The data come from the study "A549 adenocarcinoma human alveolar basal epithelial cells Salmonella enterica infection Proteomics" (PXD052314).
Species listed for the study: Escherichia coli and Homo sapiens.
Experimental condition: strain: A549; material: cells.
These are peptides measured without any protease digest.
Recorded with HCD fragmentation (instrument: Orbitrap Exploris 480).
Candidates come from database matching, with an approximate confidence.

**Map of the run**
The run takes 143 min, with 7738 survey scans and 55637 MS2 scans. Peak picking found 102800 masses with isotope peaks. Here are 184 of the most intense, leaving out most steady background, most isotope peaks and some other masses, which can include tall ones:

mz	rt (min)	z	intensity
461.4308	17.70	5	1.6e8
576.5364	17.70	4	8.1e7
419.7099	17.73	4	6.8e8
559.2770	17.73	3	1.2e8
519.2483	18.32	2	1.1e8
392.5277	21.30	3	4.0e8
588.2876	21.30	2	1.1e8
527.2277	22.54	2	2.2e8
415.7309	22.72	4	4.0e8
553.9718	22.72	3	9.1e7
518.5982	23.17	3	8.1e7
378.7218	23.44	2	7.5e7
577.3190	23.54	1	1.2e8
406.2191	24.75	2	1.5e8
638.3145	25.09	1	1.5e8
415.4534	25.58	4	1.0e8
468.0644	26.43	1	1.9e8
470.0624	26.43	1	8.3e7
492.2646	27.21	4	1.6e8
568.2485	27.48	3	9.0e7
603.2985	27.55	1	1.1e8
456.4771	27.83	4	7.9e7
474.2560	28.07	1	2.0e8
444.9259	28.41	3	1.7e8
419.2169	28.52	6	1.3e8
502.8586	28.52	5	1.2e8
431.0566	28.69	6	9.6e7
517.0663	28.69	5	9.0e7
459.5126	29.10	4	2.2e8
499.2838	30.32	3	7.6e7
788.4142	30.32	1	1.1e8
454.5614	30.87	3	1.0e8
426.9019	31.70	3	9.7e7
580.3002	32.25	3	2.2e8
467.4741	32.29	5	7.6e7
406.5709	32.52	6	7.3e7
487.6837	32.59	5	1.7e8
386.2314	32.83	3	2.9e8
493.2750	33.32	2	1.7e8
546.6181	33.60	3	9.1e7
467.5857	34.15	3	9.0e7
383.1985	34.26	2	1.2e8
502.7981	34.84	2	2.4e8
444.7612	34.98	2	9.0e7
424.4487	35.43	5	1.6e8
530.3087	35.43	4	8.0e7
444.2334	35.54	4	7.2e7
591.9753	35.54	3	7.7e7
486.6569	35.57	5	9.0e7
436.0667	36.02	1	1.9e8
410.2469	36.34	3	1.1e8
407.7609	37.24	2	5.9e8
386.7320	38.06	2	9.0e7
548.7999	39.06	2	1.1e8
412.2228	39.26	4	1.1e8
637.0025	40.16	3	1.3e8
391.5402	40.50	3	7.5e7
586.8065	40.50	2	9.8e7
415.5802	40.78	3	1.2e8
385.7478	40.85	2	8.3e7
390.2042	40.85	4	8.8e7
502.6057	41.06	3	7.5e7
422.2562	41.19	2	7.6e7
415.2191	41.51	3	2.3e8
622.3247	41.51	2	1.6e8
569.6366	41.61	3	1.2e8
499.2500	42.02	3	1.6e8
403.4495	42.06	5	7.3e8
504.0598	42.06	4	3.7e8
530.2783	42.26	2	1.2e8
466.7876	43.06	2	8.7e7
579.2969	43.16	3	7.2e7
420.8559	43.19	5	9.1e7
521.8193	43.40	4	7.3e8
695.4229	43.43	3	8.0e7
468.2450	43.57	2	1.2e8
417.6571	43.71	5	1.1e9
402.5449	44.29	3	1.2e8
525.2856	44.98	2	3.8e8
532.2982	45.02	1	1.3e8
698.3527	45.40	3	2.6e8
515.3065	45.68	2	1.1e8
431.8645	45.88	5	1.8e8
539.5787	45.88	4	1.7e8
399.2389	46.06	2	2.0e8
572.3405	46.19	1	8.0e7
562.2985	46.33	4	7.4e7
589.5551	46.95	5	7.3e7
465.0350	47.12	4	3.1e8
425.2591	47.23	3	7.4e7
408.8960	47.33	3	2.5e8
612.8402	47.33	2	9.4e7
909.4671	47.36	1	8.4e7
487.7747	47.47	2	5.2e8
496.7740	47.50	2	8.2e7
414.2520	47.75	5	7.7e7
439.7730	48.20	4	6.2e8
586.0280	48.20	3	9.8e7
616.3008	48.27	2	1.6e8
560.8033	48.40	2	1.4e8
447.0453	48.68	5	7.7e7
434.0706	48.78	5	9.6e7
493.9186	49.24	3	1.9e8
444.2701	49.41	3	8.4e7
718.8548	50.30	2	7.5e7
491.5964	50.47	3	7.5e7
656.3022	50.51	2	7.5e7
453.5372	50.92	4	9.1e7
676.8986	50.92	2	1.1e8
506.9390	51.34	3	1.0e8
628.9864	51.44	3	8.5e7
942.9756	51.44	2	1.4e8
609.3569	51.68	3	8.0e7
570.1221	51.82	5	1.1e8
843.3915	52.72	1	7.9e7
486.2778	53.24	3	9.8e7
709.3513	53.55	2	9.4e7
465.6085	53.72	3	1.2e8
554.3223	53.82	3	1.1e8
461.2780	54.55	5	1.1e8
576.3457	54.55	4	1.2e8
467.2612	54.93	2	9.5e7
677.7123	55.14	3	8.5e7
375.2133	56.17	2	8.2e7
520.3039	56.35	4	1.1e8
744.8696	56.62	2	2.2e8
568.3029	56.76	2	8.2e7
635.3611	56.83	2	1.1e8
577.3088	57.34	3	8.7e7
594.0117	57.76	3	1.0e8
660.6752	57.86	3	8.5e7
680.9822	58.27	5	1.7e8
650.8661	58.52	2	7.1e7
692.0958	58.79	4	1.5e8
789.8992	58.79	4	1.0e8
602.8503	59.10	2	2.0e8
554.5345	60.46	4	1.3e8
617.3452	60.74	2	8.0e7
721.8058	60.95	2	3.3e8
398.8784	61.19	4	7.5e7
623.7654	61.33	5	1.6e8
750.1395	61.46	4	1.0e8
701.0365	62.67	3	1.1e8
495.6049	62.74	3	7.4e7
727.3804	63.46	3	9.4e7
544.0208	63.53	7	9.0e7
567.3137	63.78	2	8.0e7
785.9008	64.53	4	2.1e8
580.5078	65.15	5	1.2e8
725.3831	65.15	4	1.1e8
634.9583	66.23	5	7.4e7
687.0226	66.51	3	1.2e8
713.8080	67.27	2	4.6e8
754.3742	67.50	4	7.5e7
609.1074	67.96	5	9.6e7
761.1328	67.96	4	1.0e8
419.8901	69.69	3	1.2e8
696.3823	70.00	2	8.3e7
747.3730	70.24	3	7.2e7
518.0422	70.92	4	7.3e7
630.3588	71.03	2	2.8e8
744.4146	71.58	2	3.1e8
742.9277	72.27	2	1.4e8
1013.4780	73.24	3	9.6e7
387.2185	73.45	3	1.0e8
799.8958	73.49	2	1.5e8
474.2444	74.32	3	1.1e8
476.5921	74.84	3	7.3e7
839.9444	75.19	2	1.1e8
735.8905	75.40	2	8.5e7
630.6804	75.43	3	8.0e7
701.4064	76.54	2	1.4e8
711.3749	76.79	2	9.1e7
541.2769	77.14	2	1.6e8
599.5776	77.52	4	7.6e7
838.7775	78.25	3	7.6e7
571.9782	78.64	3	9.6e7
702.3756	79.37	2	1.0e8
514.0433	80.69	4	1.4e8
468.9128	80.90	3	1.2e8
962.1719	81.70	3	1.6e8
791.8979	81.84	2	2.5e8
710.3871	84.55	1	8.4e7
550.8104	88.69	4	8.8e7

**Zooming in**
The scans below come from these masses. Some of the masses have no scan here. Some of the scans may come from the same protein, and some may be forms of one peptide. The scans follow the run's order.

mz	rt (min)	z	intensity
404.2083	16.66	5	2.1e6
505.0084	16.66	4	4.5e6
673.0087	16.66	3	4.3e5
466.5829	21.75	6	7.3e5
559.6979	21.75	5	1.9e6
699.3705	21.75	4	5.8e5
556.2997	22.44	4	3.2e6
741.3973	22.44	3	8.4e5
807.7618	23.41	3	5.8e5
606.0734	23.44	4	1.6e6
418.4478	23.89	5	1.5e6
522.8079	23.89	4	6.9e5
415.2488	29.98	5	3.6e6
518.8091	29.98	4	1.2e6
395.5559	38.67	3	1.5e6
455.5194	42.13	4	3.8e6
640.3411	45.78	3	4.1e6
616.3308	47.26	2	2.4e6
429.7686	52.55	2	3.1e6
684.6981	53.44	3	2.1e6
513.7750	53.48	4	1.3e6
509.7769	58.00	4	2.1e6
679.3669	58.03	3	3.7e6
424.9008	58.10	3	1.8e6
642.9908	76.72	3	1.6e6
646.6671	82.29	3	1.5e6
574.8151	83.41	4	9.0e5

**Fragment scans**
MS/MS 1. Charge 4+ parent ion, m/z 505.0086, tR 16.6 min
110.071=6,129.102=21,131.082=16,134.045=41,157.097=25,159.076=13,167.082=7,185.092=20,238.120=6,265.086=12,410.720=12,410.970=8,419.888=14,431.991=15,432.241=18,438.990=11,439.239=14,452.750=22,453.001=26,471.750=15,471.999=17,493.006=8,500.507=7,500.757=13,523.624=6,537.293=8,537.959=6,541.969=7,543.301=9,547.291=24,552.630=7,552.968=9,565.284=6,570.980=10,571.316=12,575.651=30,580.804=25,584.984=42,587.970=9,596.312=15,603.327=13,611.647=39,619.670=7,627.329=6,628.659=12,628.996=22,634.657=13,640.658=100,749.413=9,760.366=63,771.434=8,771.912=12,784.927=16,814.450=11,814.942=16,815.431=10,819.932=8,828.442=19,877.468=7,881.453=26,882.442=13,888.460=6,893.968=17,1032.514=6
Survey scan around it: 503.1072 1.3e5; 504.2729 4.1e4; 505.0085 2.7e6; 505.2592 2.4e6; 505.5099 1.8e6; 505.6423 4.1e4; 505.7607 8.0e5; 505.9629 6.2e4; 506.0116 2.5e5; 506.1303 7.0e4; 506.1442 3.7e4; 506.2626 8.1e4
Peaks accounted for: 134.045 -> y1, 265.086 -> y2, 760.366 -> y6, 888.460 -> y7, 881.453 -> y15 2+, 587.970 -> y15 3+, 611.647 -> y16 3+, 640.658 -> y17 3+, 185.092 -> b2, 500.757 -> b10 2+, 565.284 -> b11 2+, 419.888 -> b12 3+, 547.291 -> b15 3+, 584.984 -> b16 3+, 628.659 -> b17 3+, 167.082 -> b2-H2O, 238.120 -> b3-H2O, 157.097 -> a2, 500.507 -> prec-H2O 4+, 131.082 -> internal-SA-CO, 159.076 -> internal-SA, 627.329 -> internal-PREIM, 628.996 -> b17 3+ isotope
Likeliest peptide: PSASASRKSQEKPREIMD
Match probability: 0.99
From: Aspartate--tRNA ligase, cytoplasmic (DARS1, P14868)

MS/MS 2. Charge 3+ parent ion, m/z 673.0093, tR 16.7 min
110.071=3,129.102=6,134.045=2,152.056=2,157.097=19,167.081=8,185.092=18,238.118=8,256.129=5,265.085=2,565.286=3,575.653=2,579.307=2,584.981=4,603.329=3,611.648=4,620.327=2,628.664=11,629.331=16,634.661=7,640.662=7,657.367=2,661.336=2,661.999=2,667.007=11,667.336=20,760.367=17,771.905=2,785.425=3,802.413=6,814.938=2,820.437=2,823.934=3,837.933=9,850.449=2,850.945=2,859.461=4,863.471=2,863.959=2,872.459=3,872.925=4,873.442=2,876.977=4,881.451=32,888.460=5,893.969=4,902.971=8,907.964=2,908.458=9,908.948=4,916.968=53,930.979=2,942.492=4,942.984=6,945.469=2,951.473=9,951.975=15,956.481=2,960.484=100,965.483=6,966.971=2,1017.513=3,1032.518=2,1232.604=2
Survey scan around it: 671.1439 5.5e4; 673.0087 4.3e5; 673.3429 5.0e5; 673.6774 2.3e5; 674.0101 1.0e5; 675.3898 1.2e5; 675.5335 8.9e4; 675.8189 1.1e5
Same neutral mass as scan 1, at another charge and at about the same time. Recurring here: scan 1's b11 2+, y1, y2, y6, y7, y15 2+, y16 3+ and y17 3+.
Peaks accounted for: 134.045 -> y1, 265.085 -> y2, 760.367 -> y6, 888.460 -> y7, 1017.513 -> y8, 1232.604 -> y10, 802.413 -> y13 2+, 837.933 -> y14 2+, 881.451 -> y15 2+, 916.968 -> y16 2+, 611.648 -> y16 3+, 960.484 -> y17 2+, 640.662 -> y17 3+, 185.092 -> b2, 256.129 -> b3, 785.425 -> b8, 872.459 -> b9, 565.286 -> b11 2+, 629.331 -> b12 2+, 820.437 -> b15 2+, 876.977 -> b16 2+, 942.492 -> b17 2+, 907.964 -> y16-H2O 2+, 908.458 -> y16-NH3 2+, 951.473 -> y17-H2O 2+, 951.975 -> y17-NH3 2+, 167.081 -> b2-H2O, 238.118 -> b3-H2O, 620.327 -> b12-H2O 2+, 157.097 -> a2, 667.007 -> prec-H2O 3+, 667.336 -> prec-NH3 3+
Likeliest peptide: PSASASRKSQEKPREIMD
Match probability: 0.99
From: Aspartate--tRNA ligase, cytoplasmic (DARS1, P14868)

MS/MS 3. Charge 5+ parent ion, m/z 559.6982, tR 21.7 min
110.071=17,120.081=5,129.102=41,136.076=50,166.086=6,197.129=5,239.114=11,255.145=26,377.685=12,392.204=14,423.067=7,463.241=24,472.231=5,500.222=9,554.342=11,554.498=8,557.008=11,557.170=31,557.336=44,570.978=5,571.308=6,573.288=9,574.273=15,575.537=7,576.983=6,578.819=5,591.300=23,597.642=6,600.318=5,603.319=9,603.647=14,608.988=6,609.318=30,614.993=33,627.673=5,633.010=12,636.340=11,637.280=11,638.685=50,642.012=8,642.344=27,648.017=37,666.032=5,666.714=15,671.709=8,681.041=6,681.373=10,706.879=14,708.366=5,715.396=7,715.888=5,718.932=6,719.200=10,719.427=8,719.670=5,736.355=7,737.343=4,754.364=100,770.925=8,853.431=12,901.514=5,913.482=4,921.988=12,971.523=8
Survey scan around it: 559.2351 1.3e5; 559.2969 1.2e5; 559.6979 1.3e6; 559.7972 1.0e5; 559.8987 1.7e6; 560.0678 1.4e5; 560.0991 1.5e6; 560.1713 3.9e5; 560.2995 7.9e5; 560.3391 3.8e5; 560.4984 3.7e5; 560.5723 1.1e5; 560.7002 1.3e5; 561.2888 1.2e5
Peaks accounted for: 255.145 -> y2, 392.204 -> y3, 463.241 -> y4, 591.300 -> y5, 754.364 -> y6, 377.685 -> y6 2+, 853.431 -> y7, 578.819 -> b10 2+, 706.879 -> b12 2+, 770.925 -> b13 2+, 576.983 -> b15 3+, 921.988 -> b16 2+, 614.993 -> b16 3+, 971.523 -> b17 2+, 648.017 -> b17 3+, 681.041 -> b18 3+, 574.273 -> y5-NH3, 737.343 -> y6-NH3, 913.482 -> b16-NH3 2+, 500.222 -> internal-YQAH, 110.071 -> immonium H, 136.076 -> immonium Y, 681.373 -> b18 3+ isotope
Likeliest peptide: (ac)-SGIKKQKTENQQKSTNVVYQAHHV
Match probability: 0.90
From: Bifunctional 3'-phosphoadenosine 5'-phosphosulfate synthase 2 (PAPSS2, O95340)

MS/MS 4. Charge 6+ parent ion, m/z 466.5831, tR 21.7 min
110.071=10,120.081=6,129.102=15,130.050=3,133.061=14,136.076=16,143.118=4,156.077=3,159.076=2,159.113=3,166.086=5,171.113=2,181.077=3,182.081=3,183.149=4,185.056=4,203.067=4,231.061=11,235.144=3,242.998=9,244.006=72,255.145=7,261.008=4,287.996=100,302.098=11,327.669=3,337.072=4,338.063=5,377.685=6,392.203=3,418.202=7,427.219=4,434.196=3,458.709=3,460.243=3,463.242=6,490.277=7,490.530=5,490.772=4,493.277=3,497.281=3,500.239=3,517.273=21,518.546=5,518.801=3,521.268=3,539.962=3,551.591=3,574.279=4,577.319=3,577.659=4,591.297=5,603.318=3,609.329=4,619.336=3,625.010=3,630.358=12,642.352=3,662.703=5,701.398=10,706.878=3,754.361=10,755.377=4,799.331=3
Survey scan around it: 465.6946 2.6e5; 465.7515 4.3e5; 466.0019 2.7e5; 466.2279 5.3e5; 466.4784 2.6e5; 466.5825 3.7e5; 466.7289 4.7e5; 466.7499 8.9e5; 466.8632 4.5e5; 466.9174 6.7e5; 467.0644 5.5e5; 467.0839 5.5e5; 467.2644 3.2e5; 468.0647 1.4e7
Same neutral mass as scan 3, in a different charge state and at about the same time. The peaks in common include scan 3's b12 2+, y2, y3, y4, y5, y6 and y6 2+.
Peaks accounted for: 255.145 -> y2, 392.203 -> y3, 463.242 -> y4, 591.297 -> y5, 754.361 -> y6, 377.685 -> y6 2+, 427.219 -> y7 2+, 130.050 -> b1, 706.878 -> b12 2+, 159.076 -> a2, 110.071 -> immonium H, 136.076 -> immonium Y
Likeliest peptide: (ac)-SGIKKQKTENQQKSTNVVYQAHHV
Match probability: 0.90
From: Bifunctional 3'-phosphoadenosine 5'-phosphosulfate synthase 2 (PAPSS2, O95340)

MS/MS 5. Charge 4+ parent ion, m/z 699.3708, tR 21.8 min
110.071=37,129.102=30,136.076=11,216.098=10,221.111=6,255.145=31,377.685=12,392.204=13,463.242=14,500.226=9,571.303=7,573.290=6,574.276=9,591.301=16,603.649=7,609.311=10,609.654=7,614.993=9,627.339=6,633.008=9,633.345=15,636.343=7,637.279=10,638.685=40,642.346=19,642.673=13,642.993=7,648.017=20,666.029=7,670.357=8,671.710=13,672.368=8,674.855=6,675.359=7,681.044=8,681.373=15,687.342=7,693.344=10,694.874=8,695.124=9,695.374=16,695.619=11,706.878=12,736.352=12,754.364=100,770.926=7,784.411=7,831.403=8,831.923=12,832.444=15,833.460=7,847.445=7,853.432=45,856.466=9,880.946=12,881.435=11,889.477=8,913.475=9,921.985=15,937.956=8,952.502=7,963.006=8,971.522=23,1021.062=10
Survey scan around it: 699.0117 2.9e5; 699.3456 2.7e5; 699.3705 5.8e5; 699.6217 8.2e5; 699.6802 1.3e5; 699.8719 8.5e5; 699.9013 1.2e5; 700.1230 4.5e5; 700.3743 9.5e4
The same neutral mass as scan 3, at another charge and at about the same time. The peaks in common include scan 3's b18 3+, y2, y3, y4, y5, y6, y6 2+ and y7.
Peaks accounted for: 255.145 -> y2, 392.204 -> y3, 463.242 -> y4, 591.301 -> y5, 754.364 -> y6, 377.685 -> y6 2+, 853.432 -> y7, 952.502 -> y8, 832.444 -> y21 3+, 706.878 -> b12 2+, 770.926 -> b13 2+, 921.985 -> b16 2+, 614.993 -> b16 3+, 971.522 -> b17 2+, 648.017 -> b17 3+, 1021.062 -> b18 2+, 681.044 -> b18 3+, 847.445 -> b22 3+, 574.276 -> y5-NH3, 913.475 -> b16-NH3 2+, 963.006 -> b17-NH3 2+, 694.874 -> prec-H2O 4+, 216.098 -> internal-TN, 500.226 -> internal-YQAH, 110.071 -> immonium H, 136.076 -> immonium Y, 681.373 -> b18 3+ isotope, 695.124 -> prec-H2O 4+ isotope, 695.374 -> prec-H2O 4+ 2nd isotope, 695.619 -> prec-H2O 4+ 3rd isotope
Likeliest peptide: (ac)-SGIKKQKTENQQKSTNVVYQAHHV
Match probability: 0.90
From: Bifunctional 3'-phosphoadenosine 5'-phosphosulfate synthase 2 (PAPSS2, O95340)

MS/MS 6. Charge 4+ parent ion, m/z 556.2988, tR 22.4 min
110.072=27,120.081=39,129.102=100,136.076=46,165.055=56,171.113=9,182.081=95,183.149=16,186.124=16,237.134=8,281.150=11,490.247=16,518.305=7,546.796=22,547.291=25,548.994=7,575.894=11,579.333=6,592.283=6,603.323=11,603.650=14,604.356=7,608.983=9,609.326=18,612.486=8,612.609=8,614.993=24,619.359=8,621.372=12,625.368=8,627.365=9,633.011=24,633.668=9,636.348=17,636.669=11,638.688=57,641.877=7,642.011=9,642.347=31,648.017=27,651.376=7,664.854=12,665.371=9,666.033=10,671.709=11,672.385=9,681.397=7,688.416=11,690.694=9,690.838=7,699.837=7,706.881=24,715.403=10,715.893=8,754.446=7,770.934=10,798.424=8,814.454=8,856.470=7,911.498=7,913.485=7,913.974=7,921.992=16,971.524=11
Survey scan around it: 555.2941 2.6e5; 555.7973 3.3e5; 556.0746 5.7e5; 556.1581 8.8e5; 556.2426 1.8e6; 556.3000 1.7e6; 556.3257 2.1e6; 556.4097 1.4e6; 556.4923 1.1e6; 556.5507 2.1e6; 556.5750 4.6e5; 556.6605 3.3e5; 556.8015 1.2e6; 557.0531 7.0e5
Compared with scan 5, this peptide measures about 572.29 Da lighter. Shared peaks include that scan's b12 2+, b13 2+, b16 2+, b16 3+, b17 2+ and b17 3+. Shifted by that mass: that scan's y6 to 182.081 (y1 here), y7 to 281.150 (y2 here).
Peaks accounted for: 182.081 -> y1, 281.150 -> y2, 706.881 -> b12 2+, 770.934 -> b13 2+, 814.454 -> b14 2+, 921.992 -> b16 2+, 614.993 -> b16 3+, 971.524 -> b17 2+, 648.017 -> b17 3+, 913.485 -> b16-NH3 2+, 136.076 -> immonium Y
Likeliest peptide: (ac)-SGIKKQKTENQQKSTNVVY
Match probability: 0.90
From: Bifunctional 3'-phosphoadenosine 5'-phosphosulfate synthase 2 (PAPSS2, O95340)

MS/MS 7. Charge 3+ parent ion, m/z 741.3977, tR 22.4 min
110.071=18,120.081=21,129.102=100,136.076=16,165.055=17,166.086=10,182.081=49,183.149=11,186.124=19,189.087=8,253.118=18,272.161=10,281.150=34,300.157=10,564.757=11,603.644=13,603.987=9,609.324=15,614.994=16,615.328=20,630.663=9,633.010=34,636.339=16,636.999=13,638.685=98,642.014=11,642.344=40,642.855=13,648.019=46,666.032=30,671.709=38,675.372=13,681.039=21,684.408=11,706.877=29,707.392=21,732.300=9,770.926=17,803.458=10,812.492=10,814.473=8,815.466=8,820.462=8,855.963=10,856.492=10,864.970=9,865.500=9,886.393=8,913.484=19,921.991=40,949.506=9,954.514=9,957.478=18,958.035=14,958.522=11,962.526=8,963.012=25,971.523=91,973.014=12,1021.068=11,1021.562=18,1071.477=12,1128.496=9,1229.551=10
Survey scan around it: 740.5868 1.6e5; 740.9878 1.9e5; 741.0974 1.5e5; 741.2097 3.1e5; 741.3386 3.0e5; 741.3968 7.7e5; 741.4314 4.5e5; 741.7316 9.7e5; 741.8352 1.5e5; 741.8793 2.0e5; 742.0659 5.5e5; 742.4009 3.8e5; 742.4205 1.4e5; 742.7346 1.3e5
Same neutral mass as scan 6, in a different charge state and at about the same time. Shared peaks include that scan's b12 2+, b13 2+, b16 2+, b17 2+, y1 and y2.
Peaks accounted for: 182.081 -> y1, 281.150 -> y2, 300.157 -> b3, 684.408 -> b6, 812.492 -> b7, 642.855 -> b11 2+, 706.877 -> b12 2+, 770.926 -> b13 2+, 864.970 -> b15 2+, 921.991 -> b16 2+, 971.523 -> b17 2+, 1021.068 -> b18 2+, 855.963 -> b15-H2O 2+, 913.484 -> b16-NH3 2+, 962.526 -> b17-H2O 2+, 963.012 -> b17-NH3 2+, 272.161 -> a3, 136.076 -> immonium Y, 1021.562 -> b18 2+ isotope
Likeliest peptide: (ac)-SGIKKQKTENQQKSTNVVY
Match probability: 0.99
From: Bifunctional 3'-phosphoadenosine 5'-phosphosulfate synthase 2 (PAPSS2, O95340)

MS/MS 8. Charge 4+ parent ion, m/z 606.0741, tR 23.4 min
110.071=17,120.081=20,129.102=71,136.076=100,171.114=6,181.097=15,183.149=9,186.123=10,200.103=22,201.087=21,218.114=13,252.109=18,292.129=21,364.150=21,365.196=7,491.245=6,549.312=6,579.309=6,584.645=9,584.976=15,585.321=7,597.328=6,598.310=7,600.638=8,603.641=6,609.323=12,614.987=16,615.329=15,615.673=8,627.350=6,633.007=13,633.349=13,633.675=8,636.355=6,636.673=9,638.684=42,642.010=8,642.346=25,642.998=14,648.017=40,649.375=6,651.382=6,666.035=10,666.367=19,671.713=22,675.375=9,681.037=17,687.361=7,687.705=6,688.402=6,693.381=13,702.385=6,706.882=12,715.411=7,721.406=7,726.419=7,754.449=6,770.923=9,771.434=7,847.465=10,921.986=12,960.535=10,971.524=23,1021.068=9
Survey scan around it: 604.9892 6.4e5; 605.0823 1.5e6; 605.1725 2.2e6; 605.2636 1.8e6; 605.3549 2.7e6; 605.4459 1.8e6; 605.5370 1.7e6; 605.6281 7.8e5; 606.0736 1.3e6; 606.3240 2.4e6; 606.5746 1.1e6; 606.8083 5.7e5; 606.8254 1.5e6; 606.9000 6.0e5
Against scan 7, the neutral mass is about 199.10 Da heavier. The peaks in common include scan 7's b12 2+, b13 2+, b16 2+, b17 2+ and b18 2+.
Peaks accounted for: 218.114 -> y2, 579.309 -> y5, 186.123 -> b5 3+, 706.882 -> b12 2+, 770.923 -> b13 2+, 921.986 -> b16 2+, 614.987 -> b16 3+, 971.524 -> b17 2+, 648.017 -> b17 3+, 1021.068 -> b18 2+, 681.037 -> b18 3+, 200.103 -> y2-H2O, 201.087 -> y2-NH3, 364.150 -> y3-NH3, 136.076 -> immonium Y
Likeliest peptide: (ac)-SGIKKQKTENQQKSTNVVYQA
Match probability: 0.90
From: Bifunctional 3'-phosphoadenosine 5'-phosphosulfate synthase 2 (PAPSS2, O95340)

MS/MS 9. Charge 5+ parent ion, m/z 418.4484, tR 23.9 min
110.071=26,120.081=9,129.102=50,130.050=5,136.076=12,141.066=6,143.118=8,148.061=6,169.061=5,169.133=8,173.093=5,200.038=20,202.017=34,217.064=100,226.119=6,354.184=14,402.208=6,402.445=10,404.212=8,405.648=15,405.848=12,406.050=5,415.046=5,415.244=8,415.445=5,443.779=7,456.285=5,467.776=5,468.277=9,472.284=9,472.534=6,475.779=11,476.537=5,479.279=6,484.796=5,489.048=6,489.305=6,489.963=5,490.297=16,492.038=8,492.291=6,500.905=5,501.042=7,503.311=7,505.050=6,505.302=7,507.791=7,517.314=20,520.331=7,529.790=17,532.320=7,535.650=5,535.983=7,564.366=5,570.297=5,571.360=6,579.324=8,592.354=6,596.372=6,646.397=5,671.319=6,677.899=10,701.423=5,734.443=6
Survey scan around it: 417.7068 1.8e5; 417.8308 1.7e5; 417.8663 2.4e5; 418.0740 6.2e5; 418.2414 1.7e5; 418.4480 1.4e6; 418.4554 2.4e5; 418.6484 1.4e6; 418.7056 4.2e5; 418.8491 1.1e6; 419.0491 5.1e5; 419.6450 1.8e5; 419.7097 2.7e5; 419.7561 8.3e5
Peaks accounted for: 490.297 -> y4, 475.779 -> y8 2+, 532.320 -> y9 2+, 596.372 -> y10 2+, 677.899 -> y11 2+, 489.963 -> y12 3+, 535.650 -> y13 3+, 592.354 -> y15 3+, 734.443 -> b7, 472.284 -> y4-H2O, 443.779 -> y8-CH4SO 2+, 564.366 -> y10-CH4SO 2+, 169.061 -> b2-NH3, 405.648 -> prec-CH4SO 5+, 415.046 -> prec-NH3 5+, 110.071 -> immonium H, 136.076 -> immonium Y, 405.848 -> prec-CH4SO 5+ isotope, 406.050 -> prec-CH4SO 5+ 2nd isotope, 415.244 -> prec-NH3 5+ isotope, 415.445 -> prec-NH3 5+ 2nd isotope, 535.983 -> y13 3+ isotope
Likeliest peptide: ANKAVHLYKLGKM(ox)KTRTL
Match probability: 0.90
From: EKC/KEOPS complex subunit TPRKB (TPRKB, Q9Y3C4)

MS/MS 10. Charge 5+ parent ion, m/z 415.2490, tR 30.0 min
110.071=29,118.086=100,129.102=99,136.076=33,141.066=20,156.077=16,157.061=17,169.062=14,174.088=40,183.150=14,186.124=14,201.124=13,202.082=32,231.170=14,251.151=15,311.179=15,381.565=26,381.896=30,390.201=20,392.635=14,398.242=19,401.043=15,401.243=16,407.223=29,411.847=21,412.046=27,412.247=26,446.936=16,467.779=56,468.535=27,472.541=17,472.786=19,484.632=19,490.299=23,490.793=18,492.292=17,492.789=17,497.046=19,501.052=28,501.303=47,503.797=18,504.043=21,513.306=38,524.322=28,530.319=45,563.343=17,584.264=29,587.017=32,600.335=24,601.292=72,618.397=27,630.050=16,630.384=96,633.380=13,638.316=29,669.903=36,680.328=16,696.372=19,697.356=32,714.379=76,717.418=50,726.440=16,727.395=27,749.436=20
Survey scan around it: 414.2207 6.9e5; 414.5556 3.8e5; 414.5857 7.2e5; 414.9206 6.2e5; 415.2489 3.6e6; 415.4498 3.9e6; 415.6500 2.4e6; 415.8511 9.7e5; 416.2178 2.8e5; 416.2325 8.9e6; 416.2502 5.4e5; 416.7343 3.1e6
Compared with scan 9, this peptide measures about 16.00 Da lighter. The peaks in common include scan 9's y4. Moved by the same mass, divided by the ion's charge: that scan's y8 2+ to 467.779, y9 2+ to 524.322, y11 2+ to 669.903, y12 3+ to 484.632, y13 3+ to 530.319.
Peaks accounted for: 490.299 -> y4, 618.397 -> y5, 749.436 -> y6, 467.779 -> y8 2+, 524.322 -> y9 2+, 669.903 -> y11 2+, 446.936 -> y11 3+, 726.440 -> y12 2+, 484.632 -> y12 3+, 530.319 -> y13 3+, 563.343 -> y14 3+, 587.017 -> y15 3+, 401.043 -> y17 5+, 311.179 -> b6 2+, 513.306 -> b9 2+, 186.124 -> y3-H2O 2+, 169.062 -> b2-NH3, 411.847 -> prec-NH3 5+, 110.071 -> immonium H, 136.076 -> immonium Y, 401.243 -> y17 5+ isotope, 412.046 -> prec-NH3 5+ isotope, 412.247 -> prec-NH3 5+ 2nd isotope
Likeliest peptide: ANKAVHLYKLGKMKTRTL
Match probability: 0.99
From: EKC/KEOPS complex subunit TPRKB (TPRKB, Q9Y3C4)
Probably co-isolated: NSGKVDIV (2+, m/z 416.23): 118.086 -> y1, 202.082 -> b2, 231.170 -> y2, 601.292 -> b6, 630.384 -> y6, 714.379 -> b7, 717.418 -> y7

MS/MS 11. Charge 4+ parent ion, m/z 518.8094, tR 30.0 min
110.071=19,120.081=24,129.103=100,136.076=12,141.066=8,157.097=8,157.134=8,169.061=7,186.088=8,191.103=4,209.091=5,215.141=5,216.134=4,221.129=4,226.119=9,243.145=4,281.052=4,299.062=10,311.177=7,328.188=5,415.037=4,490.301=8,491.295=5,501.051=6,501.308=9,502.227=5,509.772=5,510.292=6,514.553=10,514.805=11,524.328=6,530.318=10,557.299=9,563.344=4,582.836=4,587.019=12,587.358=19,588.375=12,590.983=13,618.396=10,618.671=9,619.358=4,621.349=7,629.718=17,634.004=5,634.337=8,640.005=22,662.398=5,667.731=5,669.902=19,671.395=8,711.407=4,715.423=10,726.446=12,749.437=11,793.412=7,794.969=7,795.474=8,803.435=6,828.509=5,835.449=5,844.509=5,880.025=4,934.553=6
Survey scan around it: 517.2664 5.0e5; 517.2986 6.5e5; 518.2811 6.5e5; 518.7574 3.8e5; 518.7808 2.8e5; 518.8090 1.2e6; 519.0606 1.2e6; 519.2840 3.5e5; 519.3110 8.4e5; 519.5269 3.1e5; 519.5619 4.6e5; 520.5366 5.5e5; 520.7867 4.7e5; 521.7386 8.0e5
The same neutral mass as scan 10, in a different charge state and at about the same time. The peaks in common include scan 10's y5, y6, y9 2+, y11 2+, y12 2+, y13 3+, y14 3+ and y15 3+.
Peaks accounted for: 490.301 -> y4, 618.396 -> y5, 749.437 -> y6, 934.553 -> y8, 524.328 -> y9 2+, 588.375 -> y10 2+, 669.902 -> y11 2+, 726.446 -> y12 2+, 794.969 -> y13 2+, 530.318 -> y13 3+, 844.509 -> y14 2+, 563.344 -> y14 3+, 880.025 -> y15 2+, 587.019 -> y15 3+, 629.718 -> y16 3+, 667.731 -> y17 3+, 501.051 -> y17 4+, 186.088 -> b2, 621.349 -> b6, 311.177 -> b6 2+, 662.398 -> b12 2+, 215.141 -> y2-H2O, 169.061 -> b2-NH3, 514.553 -> prec-NH3 4+, 110.071 -> immonium H, 136.076 -> immonium Y, 514.805 -> prec-NH3 4+ isotope, 587.358 -> y15 3+ isotope, 795.474 -> y13 2+ isotope
Likeliest peptide: ANKAVHLYKLGKMKTRTL
Match probability: 0.99
From: EKC/KEOPS complex subunit TPRKB (TPRKB, Q9Y3C4)

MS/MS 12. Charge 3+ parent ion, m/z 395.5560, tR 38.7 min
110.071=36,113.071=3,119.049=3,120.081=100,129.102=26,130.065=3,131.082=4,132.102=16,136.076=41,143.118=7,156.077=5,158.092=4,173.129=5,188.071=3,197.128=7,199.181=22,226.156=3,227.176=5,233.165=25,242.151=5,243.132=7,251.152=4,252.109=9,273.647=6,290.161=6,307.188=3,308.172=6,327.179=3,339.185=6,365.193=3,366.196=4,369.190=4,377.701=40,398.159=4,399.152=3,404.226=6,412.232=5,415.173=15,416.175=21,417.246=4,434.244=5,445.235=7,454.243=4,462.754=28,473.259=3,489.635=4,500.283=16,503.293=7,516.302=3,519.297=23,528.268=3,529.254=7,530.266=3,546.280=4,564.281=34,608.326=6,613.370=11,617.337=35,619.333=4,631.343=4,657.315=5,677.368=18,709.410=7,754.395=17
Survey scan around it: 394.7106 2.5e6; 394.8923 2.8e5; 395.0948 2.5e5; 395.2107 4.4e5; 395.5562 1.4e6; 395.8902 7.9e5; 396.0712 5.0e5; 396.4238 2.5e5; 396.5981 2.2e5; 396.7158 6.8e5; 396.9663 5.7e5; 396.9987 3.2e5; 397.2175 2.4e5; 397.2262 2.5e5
Peaks accounted for: 404.226 -> y3, 503.293 -> y4, 617.337 -> y5, 754.395 -> y6, 377.701 -> y6 2+, 434.244 -> y7 2+, 462.754 -> y8 2+, 519.297 -> y9 2+, 369.190 -> y6-NH3 2+, 454.243 -> y8-NH3 2+, 233.165 -> a2, 251.152 -> internal-LH, 252.109 -> internal-HN, 308.172 -> internal-GLH, 365.193 -> internal-LHN, 110.071 -> immonium H, 120.081 -> immonium F
Likeliest peptide: FLGLHNVRQT
Match probability: 0.99
From: Aspartate--tRNA ligase, cytoplasmic (DARS1, P14868)

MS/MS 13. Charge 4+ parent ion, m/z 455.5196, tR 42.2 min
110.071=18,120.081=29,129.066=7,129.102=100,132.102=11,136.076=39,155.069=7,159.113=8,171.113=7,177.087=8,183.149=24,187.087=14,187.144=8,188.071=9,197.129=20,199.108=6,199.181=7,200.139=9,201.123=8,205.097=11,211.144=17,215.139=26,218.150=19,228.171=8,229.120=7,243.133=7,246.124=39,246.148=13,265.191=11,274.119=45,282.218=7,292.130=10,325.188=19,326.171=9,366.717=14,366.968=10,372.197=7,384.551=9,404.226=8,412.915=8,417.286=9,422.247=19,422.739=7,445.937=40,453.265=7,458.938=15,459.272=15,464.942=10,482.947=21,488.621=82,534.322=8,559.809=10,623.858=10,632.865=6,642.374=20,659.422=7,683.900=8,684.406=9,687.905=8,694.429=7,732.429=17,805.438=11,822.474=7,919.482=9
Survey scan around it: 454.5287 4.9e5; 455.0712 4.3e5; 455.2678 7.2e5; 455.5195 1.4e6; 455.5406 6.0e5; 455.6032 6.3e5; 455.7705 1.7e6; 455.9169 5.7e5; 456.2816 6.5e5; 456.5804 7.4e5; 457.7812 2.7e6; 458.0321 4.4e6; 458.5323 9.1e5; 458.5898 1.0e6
Peaks accounted for: 218.150 -> y2, 417.286 -> y4, 659.422 -> y6, 822.474 -> y7, 683.900 -> y12 2+, 732.429 -> y13 2+, 488.621 -> y13 3+, 366.717 -> y13 4+, 243.133 -> b2, 453.265 -> b4, 200.139 -> y2-H2O, 201.123 -> y2-NH3, 215.139 -> a2, 642.374 -> internal-PFRVAA, 120.081 -> immonium F, 136.076 -> immonium Y, 366.968 -> y13 4+ isotope, 684.406 -> y12 2+ isotope
Likeliest peptide: EIIPFRVAAYNKAKKA
Match probability: 0.90
From: Bifunctional 3'-phosphoadenosine 5'-phosphosulfate synthase 2 (PAPSS2, O95340)

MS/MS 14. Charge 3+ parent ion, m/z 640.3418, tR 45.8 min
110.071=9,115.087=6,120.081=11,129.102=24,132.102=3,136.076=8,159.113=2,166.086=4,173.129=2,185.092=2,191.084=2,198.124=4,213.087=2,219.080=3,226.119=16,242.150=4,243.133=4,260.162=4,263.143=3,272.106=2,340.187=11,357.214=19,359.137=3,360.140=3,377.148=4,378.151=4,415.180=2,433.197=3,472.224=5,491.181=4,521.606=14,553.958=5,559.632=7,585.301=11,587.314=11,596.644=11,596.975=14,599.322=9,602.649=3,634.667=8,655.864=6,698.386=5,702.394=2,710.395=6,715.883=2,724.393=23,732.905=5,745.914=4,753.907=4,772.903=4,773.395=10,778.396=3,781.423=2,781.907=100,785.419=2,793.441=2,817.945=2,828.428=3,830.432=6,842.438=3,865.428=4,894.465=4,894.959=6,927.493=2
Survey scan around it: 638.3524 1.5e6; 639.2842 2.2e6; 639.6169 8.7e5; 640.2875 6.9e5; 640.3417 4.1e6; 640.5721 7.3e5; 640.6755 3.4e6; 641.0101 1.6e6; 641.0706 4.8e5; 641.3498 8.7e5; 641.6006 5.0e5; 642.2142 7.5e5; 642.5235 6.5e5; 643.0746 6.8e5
Peaks accounted for: 132.102 -> y1, 260.162 -> y2, 357.214 -> y3, 585.301 -> b5, 698.386 -> b6, 785.419 -> b7, 842.438 -> b8, 599.322 -> b11 2+, 655.864 -> b12 2+, 724.393 -> b13 2+, 781.907 -> b14 2+, 830.432 -> b15 2+, 894.465 -> b16 2+, 242.150 -> y2-H2O, 243.133 -> y2-NH3, 340.187 -> y3-NH3, 715.883 -> b13-NH3 2+, 772.903 -> b14-H2O 2+, 773.395 -> b14-NH3 2+, 634.667 -> prec-NH3 3+, 185.092 -> internal-DP-CO, 198.124 -> internal-PQ-CO, 213.087 -> internal-DP, 226.119 -> internal-PQ, 110.071 -> immonium H, 894.959 -> b16 2+ isotope
Likeliest peptide: RGEEILSGAQRIHDPQL
Match probability: 0.99
From: Aspartate--tRNA ligase, cytoplasmic (DARS1, P14868)

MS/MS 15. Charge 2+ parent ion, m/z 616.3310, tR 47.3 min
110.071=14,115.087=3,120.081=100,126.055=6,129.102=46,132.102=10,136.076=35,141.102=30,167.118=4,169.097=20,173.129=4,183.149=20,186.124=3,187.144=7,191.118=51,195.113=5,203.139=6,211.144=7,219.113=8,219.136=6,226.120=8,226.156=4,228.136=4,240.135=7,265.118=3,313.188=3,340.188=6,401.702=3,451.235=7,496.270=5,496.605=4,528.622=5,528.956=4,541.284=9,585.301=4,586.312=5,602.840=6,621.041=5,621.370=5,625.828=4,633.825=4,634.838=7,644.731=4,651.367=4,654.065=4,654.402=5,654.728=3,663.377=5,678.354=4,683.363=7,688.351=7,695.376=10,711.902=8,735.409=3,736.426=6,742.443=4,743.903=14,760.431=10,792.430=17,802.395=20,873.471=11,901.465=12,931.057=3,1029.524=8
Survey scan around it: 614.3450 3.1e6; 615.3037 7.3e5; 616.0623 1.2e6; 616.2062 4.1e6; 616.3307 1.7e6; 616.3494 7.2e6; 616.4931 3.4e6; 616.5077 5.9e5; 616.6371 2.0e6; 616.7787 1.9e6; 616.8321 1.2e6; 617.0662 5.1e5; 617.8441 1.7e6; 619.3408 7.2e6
Peaks accounted for: 132.102 -> y1, 203.139 -> y2, 541.284 -> b4, 688.351 -> b5, 802.395 -> b6, 401.702 -> b6 2+, 901.465 -> b7, 451.235 -> b7 2+, 1029.524 -> b8, 313.188 -> y3-H2O, 873.471 -> a7, 120.081 -> immonium F
Likeliest peptide: RQQQFNVQAL
Match probability: 0.99
From: Aspartate--tRNA ligase, cytoplasmic (DARS1, P14868)

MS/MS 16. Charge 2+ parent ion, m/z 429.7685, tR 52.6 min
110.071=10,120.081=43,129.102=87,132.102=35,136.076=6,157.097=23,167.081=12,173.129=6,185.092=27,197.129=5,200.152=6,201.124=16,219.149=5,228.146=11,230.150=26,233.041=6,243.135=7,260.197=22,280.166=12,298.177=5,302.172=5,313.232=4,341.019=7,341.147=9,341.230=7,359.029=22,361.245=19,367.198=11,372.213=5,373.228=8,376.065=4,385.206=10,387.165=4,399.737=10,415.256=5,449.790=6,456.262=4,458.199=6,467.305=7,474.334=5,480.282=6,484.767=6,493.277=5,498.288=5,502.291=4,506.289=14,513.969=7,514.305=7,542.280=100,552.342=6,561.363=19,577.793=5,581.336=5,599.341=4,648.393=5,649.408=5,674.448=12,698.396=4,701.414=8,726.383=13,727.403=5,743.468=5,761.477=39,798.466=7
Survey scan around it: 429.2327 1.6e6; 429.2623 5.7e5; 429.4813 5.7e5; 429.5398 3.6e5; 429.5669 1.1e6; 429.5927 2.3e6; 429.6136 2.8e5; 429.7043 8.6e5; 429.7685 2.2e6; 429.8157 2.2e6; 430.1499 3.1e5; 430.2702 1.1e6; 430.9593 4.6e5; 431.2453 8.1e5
Peaks accounted for: 132.102 -> y1, 260.197 -> y2, 361.245 -> y3, 474.334 -> y4, 561.363 -> y5, 674.448 -> y6, 761.477 -> y7, 185.092 -> b2, 298.177 -> b3, 385.206 -> b4, 498.288 -> b5, 599.341 -> b6, 743.468 -> y7-H2O, 167.081 -> b2-H2O, 280.166 -> b3-H2O, 367.198 -> b4-H2O, 480.282 -> b5-H2O, 581.336 -> b6-H2O, 157.097 -> a2, 302.172 -> internal-SIT, 415.256 -> internal-LSIT
Likeliest peptide: PSLSITKL
Match probability: 0.99
From: Bifunctional 3'-phosphoadenosine 5'-phosphosulfate synthase 2 (PAPSS2, O95340)

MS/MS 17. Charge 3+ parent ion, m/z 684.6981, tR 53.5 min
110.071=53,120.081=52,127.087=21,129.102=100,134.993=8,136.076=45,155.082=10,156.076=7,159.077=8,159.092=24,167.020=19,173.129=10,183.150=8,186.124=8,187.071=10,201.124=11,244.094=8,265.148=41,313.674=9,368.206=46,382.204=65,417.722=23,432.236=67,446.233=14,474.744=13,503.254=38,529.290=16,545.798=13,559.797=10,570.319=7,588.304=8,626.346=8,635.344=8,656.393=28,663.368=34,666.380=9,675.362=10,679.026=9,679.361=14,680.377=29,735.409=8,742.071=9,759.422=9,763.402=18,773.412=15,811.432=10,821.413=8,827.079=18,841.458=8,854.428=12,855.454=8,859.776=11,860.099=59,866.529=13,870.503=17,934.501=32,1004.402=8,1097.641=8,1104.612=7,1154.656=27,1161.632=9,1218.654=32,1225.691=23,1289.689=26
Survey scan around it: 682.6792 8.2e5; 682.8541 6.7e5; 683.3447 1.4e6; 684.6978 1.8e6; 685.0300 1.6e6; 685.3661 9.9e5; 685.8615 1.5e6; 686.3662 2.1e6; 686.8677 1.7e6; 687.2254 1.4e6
Peaks accounted for: 934.501 -> y8, 1104.612 -> y10, 1161.632 -> y11, 1218.654 -> y12, 1289.689 -> y13, 432.236 -> b4, 529.290 -> b5, 265.148 -> b5 2+, 626.346 -> b6, 313.674 -> b6 2+, 763.402 -> b7, 382.204 -> b7 2+, 417.722 -> b8 2+, 446.233 -> b9 2+, 474.744 -> b10 2+, 503.254 -> b11 2+, 559.797 -> b12 2+, 588.304 -> b13 2+, 870.503 -> y8-CH4SO, 1154.656 -> y12-CH4SO, 1225.691 -> y13-CH4SO, 735.409 -> a7, 663.368 -> prec-CH4SO 3+, 679.026 -> prec-NH3 3+, 173.129 -> internal-VT-CO, 201.124 -> internal-VT, 110.071 -> immonium H, 120.081 -> immonium F, 679.361 -> prec-NH3 3+ isotope
Likeliest peptide: RFGAPPHAGGGIGLERVTM(ox)L
Match probability: 0.99
From: Aspartate--tRNA ligase, cytoplasmic (DARS1, P14868)

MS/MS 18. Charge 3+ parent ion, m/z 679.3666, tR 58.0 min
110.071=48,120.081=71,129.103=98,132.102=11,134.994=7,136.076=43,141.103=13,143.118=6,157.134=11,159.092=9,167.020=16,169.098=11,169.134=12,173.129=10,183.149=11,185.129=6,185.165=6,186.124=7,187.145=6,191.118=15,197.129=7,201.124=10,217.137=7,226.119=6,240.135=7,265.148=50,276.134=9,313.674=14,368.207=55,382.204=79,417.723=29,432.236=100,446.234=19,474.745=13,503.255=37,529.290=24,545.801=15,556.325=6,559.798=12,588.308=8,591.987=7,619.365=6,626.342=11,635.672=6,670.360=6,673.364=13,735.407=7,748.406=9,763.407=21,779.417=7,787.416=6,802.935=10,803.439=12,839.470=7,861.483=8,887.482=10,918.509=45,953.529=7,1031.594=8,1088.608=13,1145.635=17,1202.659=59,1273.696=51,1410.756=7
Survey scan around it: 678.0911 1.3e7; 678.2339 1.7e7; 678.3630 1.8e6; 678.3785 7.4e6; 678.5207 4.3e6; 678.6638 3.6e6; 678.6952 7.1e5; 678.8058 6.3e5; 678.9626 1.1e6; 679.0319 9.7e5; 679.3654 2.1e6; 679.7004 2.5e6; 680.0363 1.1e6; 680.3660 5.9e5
Against scan 17, the neutral mass is about 15.99 Da lighter. Recurring here: scan 17's b7, b7 2+, b8 2+, b9 2+, b10 2+, b11 2+, b12 2+ and b13 2+. Moved by the same mass: that scan's y8 to 918.509, y10 to 1088.608, y11 to 1145.635, y12 to 1202.659, y13 to 1273.696.
Peaks accounted for: 132.102 -> y1, 619.365 -> y5, 748.406 -> y6, 861.483 -> y7, 918.509 -> y8, 1031.594 -> y9, 1088.608 -> y10, 1145.635 -> y11, 1202.659 -> y12, 1273.696 -> y13, 1410.756 -> y14, 802.935 -> y16 2+, 432.236 -> b4, 529.290 -> b5, 265.148 -> b5 2+, 626.342 -> b6, 313.674 -> b6 2+, 763.407 -> b7, 382.204 -> b7 2+, 417.723 -> b8 2+, 446.234 -> b9 2+, 474.745 -> b10 2+, 503.255 -> b11 2+, 559.798 -> b12 2+, 588.308 -> b13 2+, 787.416 -> b16 2+, 887.482 -> b18 2+, 735.407 -> a7, 673.364 -> prec-H2O 3+, 141.103 -> internal-AP-CO, 169.098 -> internal-AP, 173.129 -> internal-VT-CO, 201.124 -> internal-VT, 226.119 -> internal-GAP, 276.134 -> internal-FGA, 110.071 -> immonium H, 120.081 -> immonium F, 803.439 -> y16 2+ isotope
Likeliest peptide: RFGAPPHAGGGIGLERVTML
Match probability: 0.99
From: Aspartate--tRNA ligase, cytoplasmic (DARS1, P14868)

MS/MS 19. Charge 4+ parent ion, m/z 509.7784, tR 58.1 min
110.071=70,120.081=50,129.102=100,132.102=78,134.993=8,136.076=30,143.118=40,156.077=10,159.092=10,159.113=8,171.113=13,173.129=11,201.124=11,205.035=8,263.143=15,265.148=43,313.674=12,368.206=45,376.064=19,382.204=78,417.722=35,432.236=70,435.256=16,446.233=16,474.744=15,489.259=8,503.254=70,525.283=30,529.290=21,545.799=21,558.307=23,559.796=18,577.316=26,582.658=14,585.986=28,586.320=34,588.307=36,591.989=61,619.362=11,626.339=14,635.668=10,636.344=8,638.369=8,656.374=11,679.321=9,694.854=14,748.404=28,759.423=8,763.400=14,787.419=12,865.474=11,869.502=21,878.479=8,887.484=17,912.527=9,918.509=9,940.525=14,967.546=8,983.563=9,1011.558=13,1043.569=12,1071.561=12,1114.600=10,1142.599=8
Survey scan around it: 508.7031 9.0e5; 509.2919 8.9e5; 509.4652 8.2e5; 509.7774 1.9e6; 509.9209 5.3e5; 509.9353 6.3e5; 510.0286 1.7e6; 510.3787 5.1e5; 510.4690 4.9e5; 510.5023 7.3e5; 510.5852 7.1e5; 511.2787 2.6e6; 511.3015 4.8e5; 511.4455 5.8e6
The same neutral mass as scan 18, at another charge and at about the same time. The peaks in common include that scan's b12 2+, b13 2+, b16 2+, b18 2+, y1, y5, y6 and y8.
Peaks accounted for: 132.102 -> y1, 263.143 -> y2, 619.362 -> y5, 748.404 -> y6, 918.509 -> y8, 432.236 -> b4, 529.290 -> b5, 265.148 -> b5 2+, 626.339 -> b6, 313.674 -> b6 2+, 763.400 -> b7, 382.204 -> b7 2+, 417.722 -> b8 2+, 446.233 -> b9 2+, 474.744 -> b10 2+, 503.254 -> b11 2+, 559.796 -> b12 2+, 588.307 -> b13 2+, 787.419 -> b16 2+, 525.283 -> b16 3+, 558.307 -> b17 3+, 887.484 -> b18 2+, 591.989 -> b18 3+, 635.668 -> b19 3+, 878.479 -> b18-H2O 2+, 143.118 -> internal-GI-CO, 171.113 -> internal-GI, 173.129 -> internal-VT-CO, 201.124 -> internal-VT, 110.071 -> immonium H, 120.081 -> immonium F
Likeliest peptide: RFGAPPHAGGGIGLERVTML
Match probability: 0.99
From: Aspartate--tRNA ligase, cytoplasmic (DARS1, P14868)

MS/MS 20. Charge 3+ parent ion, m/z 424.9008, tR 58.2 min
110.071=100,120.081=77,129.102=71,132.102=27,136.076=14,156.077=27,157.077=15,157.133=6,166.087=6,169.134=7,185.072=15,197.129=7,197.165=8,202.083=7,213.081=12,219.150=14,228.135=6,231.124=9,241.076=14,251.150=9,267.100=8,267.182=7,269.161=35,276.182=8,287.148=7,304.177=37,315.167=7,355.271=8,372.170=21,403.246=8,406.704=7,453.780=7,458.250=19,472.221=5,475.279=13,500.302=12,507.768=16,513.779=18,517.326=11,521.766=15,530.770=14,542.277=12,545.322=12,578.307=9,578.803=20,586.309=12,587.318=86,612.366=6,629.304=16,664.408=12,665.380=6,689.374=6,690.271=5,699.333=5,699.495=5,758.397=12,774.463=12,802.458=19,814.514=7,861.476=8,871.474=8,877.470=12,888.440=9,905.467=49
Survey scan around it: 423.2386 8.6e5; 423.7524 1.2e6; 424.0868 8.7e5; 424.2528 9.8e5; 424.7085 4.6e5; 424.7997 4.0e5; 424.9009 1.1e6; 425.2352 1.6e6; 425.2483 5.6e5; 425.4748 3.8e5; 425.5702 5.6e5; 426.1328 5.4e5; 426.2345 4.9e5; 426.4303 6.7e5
Peaks accounted for: 132.102 -> y1, 269.161 -> y2, 372.170 -> y3, 542.277 -> y5, 629.304 -> y6, 513.779 -> y9 2+, 587.318 -> y10 2+, 403.246 -> b3, 251.150 -> y2-H2O, 578.307 -> y10-H2O 2+, 578.803 -> y10-NH3 2+, 219.150 -> a2, 213.081 -> internal-CH-CO, 241.076 -> internal-CH, 276.182 -> internal-FR-CO, 304.177 -> internal-FR, 545.322 -> internal-FRLQ, 110.071 -> immonium H, 120.081 -> immonium F
Likeliest peptide: VFRLQSGICHL
Match probability: 0.99
From: Aspartate--tRNA ligase, cytoplasmic (DARS1, P14868)

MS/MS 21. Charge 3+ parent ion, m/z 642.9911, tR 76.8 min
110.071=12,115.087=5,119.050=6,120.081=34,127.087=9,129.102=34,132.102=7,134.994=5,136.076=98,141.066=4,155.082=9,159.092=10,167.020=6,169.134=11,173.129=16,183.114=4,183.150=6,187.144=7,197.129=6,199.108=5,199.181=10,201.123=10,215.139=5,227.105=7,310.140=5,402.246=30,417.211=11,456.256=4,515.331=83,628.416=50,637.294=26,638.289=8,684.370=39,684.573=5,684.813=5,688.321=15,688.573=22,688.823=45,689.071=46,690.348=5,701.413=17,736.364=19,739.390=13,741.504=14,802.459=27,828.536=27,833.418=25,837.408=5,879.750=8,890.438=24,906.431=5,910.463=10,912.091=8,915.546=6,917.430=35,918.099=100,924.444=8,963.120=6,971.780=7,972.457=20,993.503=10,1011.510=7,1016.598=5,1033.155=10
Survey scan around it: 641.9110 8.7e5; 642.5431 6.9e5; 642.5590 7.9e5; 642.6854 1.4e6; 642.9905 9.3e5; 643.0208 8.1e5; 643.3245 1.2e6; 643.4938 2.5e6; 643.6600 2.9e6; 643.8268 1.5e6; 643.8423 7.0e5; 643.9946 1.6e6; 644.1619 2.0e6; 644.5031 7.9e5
Peaks accounted for: 637.294 -> y5, 736.364 -> y6, 833.418 -> y7, 417.211 -> y7 2+, 890.438 -> y8, 690.348 -> b6, 837.408 -> b7, 924.444 -> b8, 906.431 -> b8-H2O, 120.081 -> immonium F
Likeliest peptide: ADFEKVFSIGPVFRAED
Match probability: 0.90
From: Aspartate--tRNA ligase, cytoplasmic (DARS1, P14868)

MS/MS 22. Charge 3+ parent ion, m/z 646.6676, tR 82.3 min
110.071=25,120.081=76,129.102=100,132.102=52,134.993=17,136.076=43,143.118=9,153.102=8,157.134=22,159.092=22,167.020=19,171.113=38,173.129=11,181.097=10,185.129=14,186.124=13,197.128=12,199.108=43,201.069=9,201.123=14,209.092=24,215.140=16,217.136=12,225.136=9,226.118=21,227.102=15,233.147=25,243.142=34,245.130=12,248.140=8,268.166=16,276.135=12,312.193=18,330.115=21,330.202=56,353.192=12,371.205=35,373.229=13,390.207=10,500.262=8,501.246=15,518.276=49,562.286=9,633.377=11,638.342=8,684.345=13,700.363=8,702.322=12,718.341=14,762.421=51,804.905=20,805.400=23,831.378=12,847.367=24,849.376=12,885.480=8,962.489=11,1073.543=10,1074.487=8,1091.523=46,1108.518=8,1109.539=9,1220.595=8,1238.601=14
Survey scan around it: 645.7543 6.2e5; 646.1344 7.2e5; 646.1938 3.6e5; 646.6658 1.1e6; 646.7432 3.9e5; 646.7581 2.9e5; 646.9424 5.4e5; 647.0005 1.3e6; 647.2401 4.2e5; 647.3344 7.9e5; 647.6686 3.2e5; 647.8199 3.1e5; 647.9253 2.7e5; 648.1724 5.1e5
Peaks accounted for: 132.102 -> y1, 233.147 -> y2, 330.202 -> y3, 243.142 -> b2, 371.205 -> b3, 518.276 -> b4, 718.341 -> b6, 847.367 -> b7, 804.905 -> b13 2+, 215.140 -> y2-H2O, 312.193 -> y3-H2O, 225.136 -> b2-H2O, 226.118 -> b2-NH3, 353.192 -> b3-H2O, 500.262 -> b4-H2O, 501.246 -> b4-NH3, 1074.487 -> b9-NH3, 330.115 -> internal-PCE, 633.377 -> internal-PFKFL, 762.421 -> internal-PFKFLE, 120.081 -> immonium F, 805.400 -> b13 2+ isotope
Likeliest peptide: NKQFPCEPFKFLEPTL
Match probability: 0.99
From: Aspartate--tRNA ligase, cytoplasmic (DARS1, P14868)

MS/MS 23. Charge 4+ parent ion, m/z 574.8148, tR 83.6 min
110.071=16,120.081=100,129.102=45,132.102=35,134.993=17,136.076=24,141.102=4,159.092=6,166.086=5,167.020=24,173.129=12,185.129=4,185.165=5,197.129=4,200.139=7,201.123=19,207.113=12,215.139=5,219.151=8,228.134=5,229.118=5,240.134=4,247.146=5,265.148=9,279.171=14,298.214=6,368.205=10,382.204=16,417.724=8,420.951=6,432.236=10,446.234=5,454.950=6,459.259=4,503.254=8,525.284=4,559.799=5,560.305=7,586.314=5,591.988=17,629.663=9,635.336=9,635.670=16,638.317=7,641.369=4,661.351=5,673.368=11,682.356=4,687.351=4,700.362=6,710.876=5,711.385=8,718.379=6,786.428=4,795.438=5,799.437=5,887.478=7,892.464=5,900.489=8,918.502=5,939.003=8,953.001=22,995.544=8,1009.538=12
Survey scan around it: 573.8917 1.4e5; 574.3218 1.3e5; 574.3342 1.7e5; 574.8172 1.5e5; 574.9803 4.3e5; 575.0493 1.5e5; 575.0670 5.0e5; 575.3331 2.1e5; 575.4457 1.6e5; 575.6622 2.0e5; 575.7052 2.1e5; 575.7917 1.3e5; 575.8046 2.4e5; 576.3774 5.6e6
Compared with scan 19, this peptide measures about 260.15 Da heavier. Recurring here: that scan's b9 2+, b11 2+, b12 2+, b16 3+, b18 2+, b18 3+, b19 3+ and y1.
Peaks accounted for: 132.102 -> y1, 279.171 -> y2, 432.236 -> b4, 265.148 -> b5 2+, 382.204 -> b7 2+, 417.724 -> b8 2+, 446.234 -> b9 2+, 503.254 -> b11 2+, 559.799 -> b12 2+, 525.284 -> b16 3+, 887.478 -> b18 2+, 591.988 -> b18 3+, 953.001 -> b19 2+, 635.670 -> b19 3+, 1009.538 -> b20 2+, 673.368 -> b20 3+, 700.362 -> b15-H2O 2+, 173.129 -> internal-VT-CO, 201.123 -> internal-VT, 228.134 -> internal-GGI, 110.071 -> immonium H, 120.081 -> immonium F
Likeliest peptide: RFGAPPHAGGGIGLERVTMLFL
Match probability: 0.99
From: Aspartate--tRNA ligase, cytoplasmic (DARS1, P14868)

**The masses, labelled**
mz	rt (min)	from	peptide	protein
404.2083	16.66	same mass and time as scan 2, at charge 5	PSASASRKSQEKPREIMD	DARS1
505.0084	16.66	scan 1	PSASASRKSQEKPREIMD	DARS1
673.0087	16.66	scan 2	PSASASRKSQEKPREIMD	DARS1
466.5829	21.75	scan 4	(ac)-SGIKKQKTENQQKSTNVVYQAHHV	PAPSS2
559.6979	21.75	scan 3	(ac)-SGIKKQKTENQQKSTNVVYQAHHV	PAPSS2
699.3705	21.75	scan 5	(ac)-SGIKKQKTENQQKSTNVVYQAHHV	PAPSS2
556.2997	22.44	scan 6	(ac)-SGIKKQKTENQQKSTNVVY	PAPSS2
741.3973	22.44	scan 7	(ac)-SGIKKQKTENQQKSTNVVY	PAPSS2
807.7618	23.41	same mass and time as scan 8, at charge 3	(ac)-SGIKKQKTENQQKSTNVVYQA	PAPSS2
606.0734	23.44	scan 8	(ac)-SGIKKQKTENQQKSTNVVYQA	PAPSS2
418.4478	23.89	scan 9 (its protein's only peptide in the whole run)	ANKAVHLYKLGKM(ox)KTRTL	TPRKB (rests on one peptide)
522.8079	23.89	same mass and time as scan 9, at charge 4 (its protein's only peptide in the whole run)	ANKAVHLYKLGKM(ox)KTRTL	TPRKB (rests on one peptide)
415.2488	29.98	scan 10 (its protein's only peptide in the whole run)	ANKAVHLYKLGKMKTRTL	TPRKB (rests on one peptide)
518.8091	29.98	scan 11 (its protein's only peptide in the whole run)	ANKAVHLYKLGKMKTRTL	TPRKB (rests on one peptide)
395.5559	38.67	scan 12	FLGLHNVRQT	DARS1
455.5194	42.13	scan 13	EIIPFRVAAYNKAKKA	PAPSS2
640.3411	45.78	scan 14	RGEEILSGAQRIHDPQL	DARS1
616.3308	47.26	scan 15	RQQQFNVQAL	DARS1
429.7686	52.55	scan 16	PSLSITKL	PAPSS2
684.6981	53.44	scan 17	RFGAPPHAGGGIGLERVTM(ox)L	DARS1
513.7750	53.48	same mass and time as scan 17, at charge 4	RFGAPPHAGGGIGLERVTM(ox)L	DARS1
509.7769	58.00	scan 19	RFGAPPHAGGGIGLERVTML	DARS1
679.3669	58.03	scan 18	RFGAPPHAGGGIGLERVTML	DARS1
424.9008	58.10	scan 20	VFRLQSGICHL	DARS1
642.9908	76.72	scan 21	ADFEKVFSIGPVFRAED	DARS1
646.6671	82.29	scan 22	NKQFPCEPFKFLEPTL	DARS1
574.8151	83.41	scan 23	RFGAPPHAGGGIGLERVTMLFL	DARS1

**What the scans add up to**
- Scans 1, 2, 12, 14, 15, 17, 18, 19, 20, 21, 22 and 23: 9 peptides of Aspartate--tRNA ligase, cytoplasmic (DARS1, P14868). These scans cover residues 2-19, 81-90, 195-205, 260-276, 329-344, 421-437 and 460-489 of its 501 residues.
- Scans 3, 4, 5, 6, 7, 8, 13 and 16: 5 peptides of Bifunctional 3'-phosphoadenosine 5'-phosphosulfate synthase 2 (PAPSS2, O95340). These scans cover residues 2-25, 245-252 and 546-561 of its 614 residues.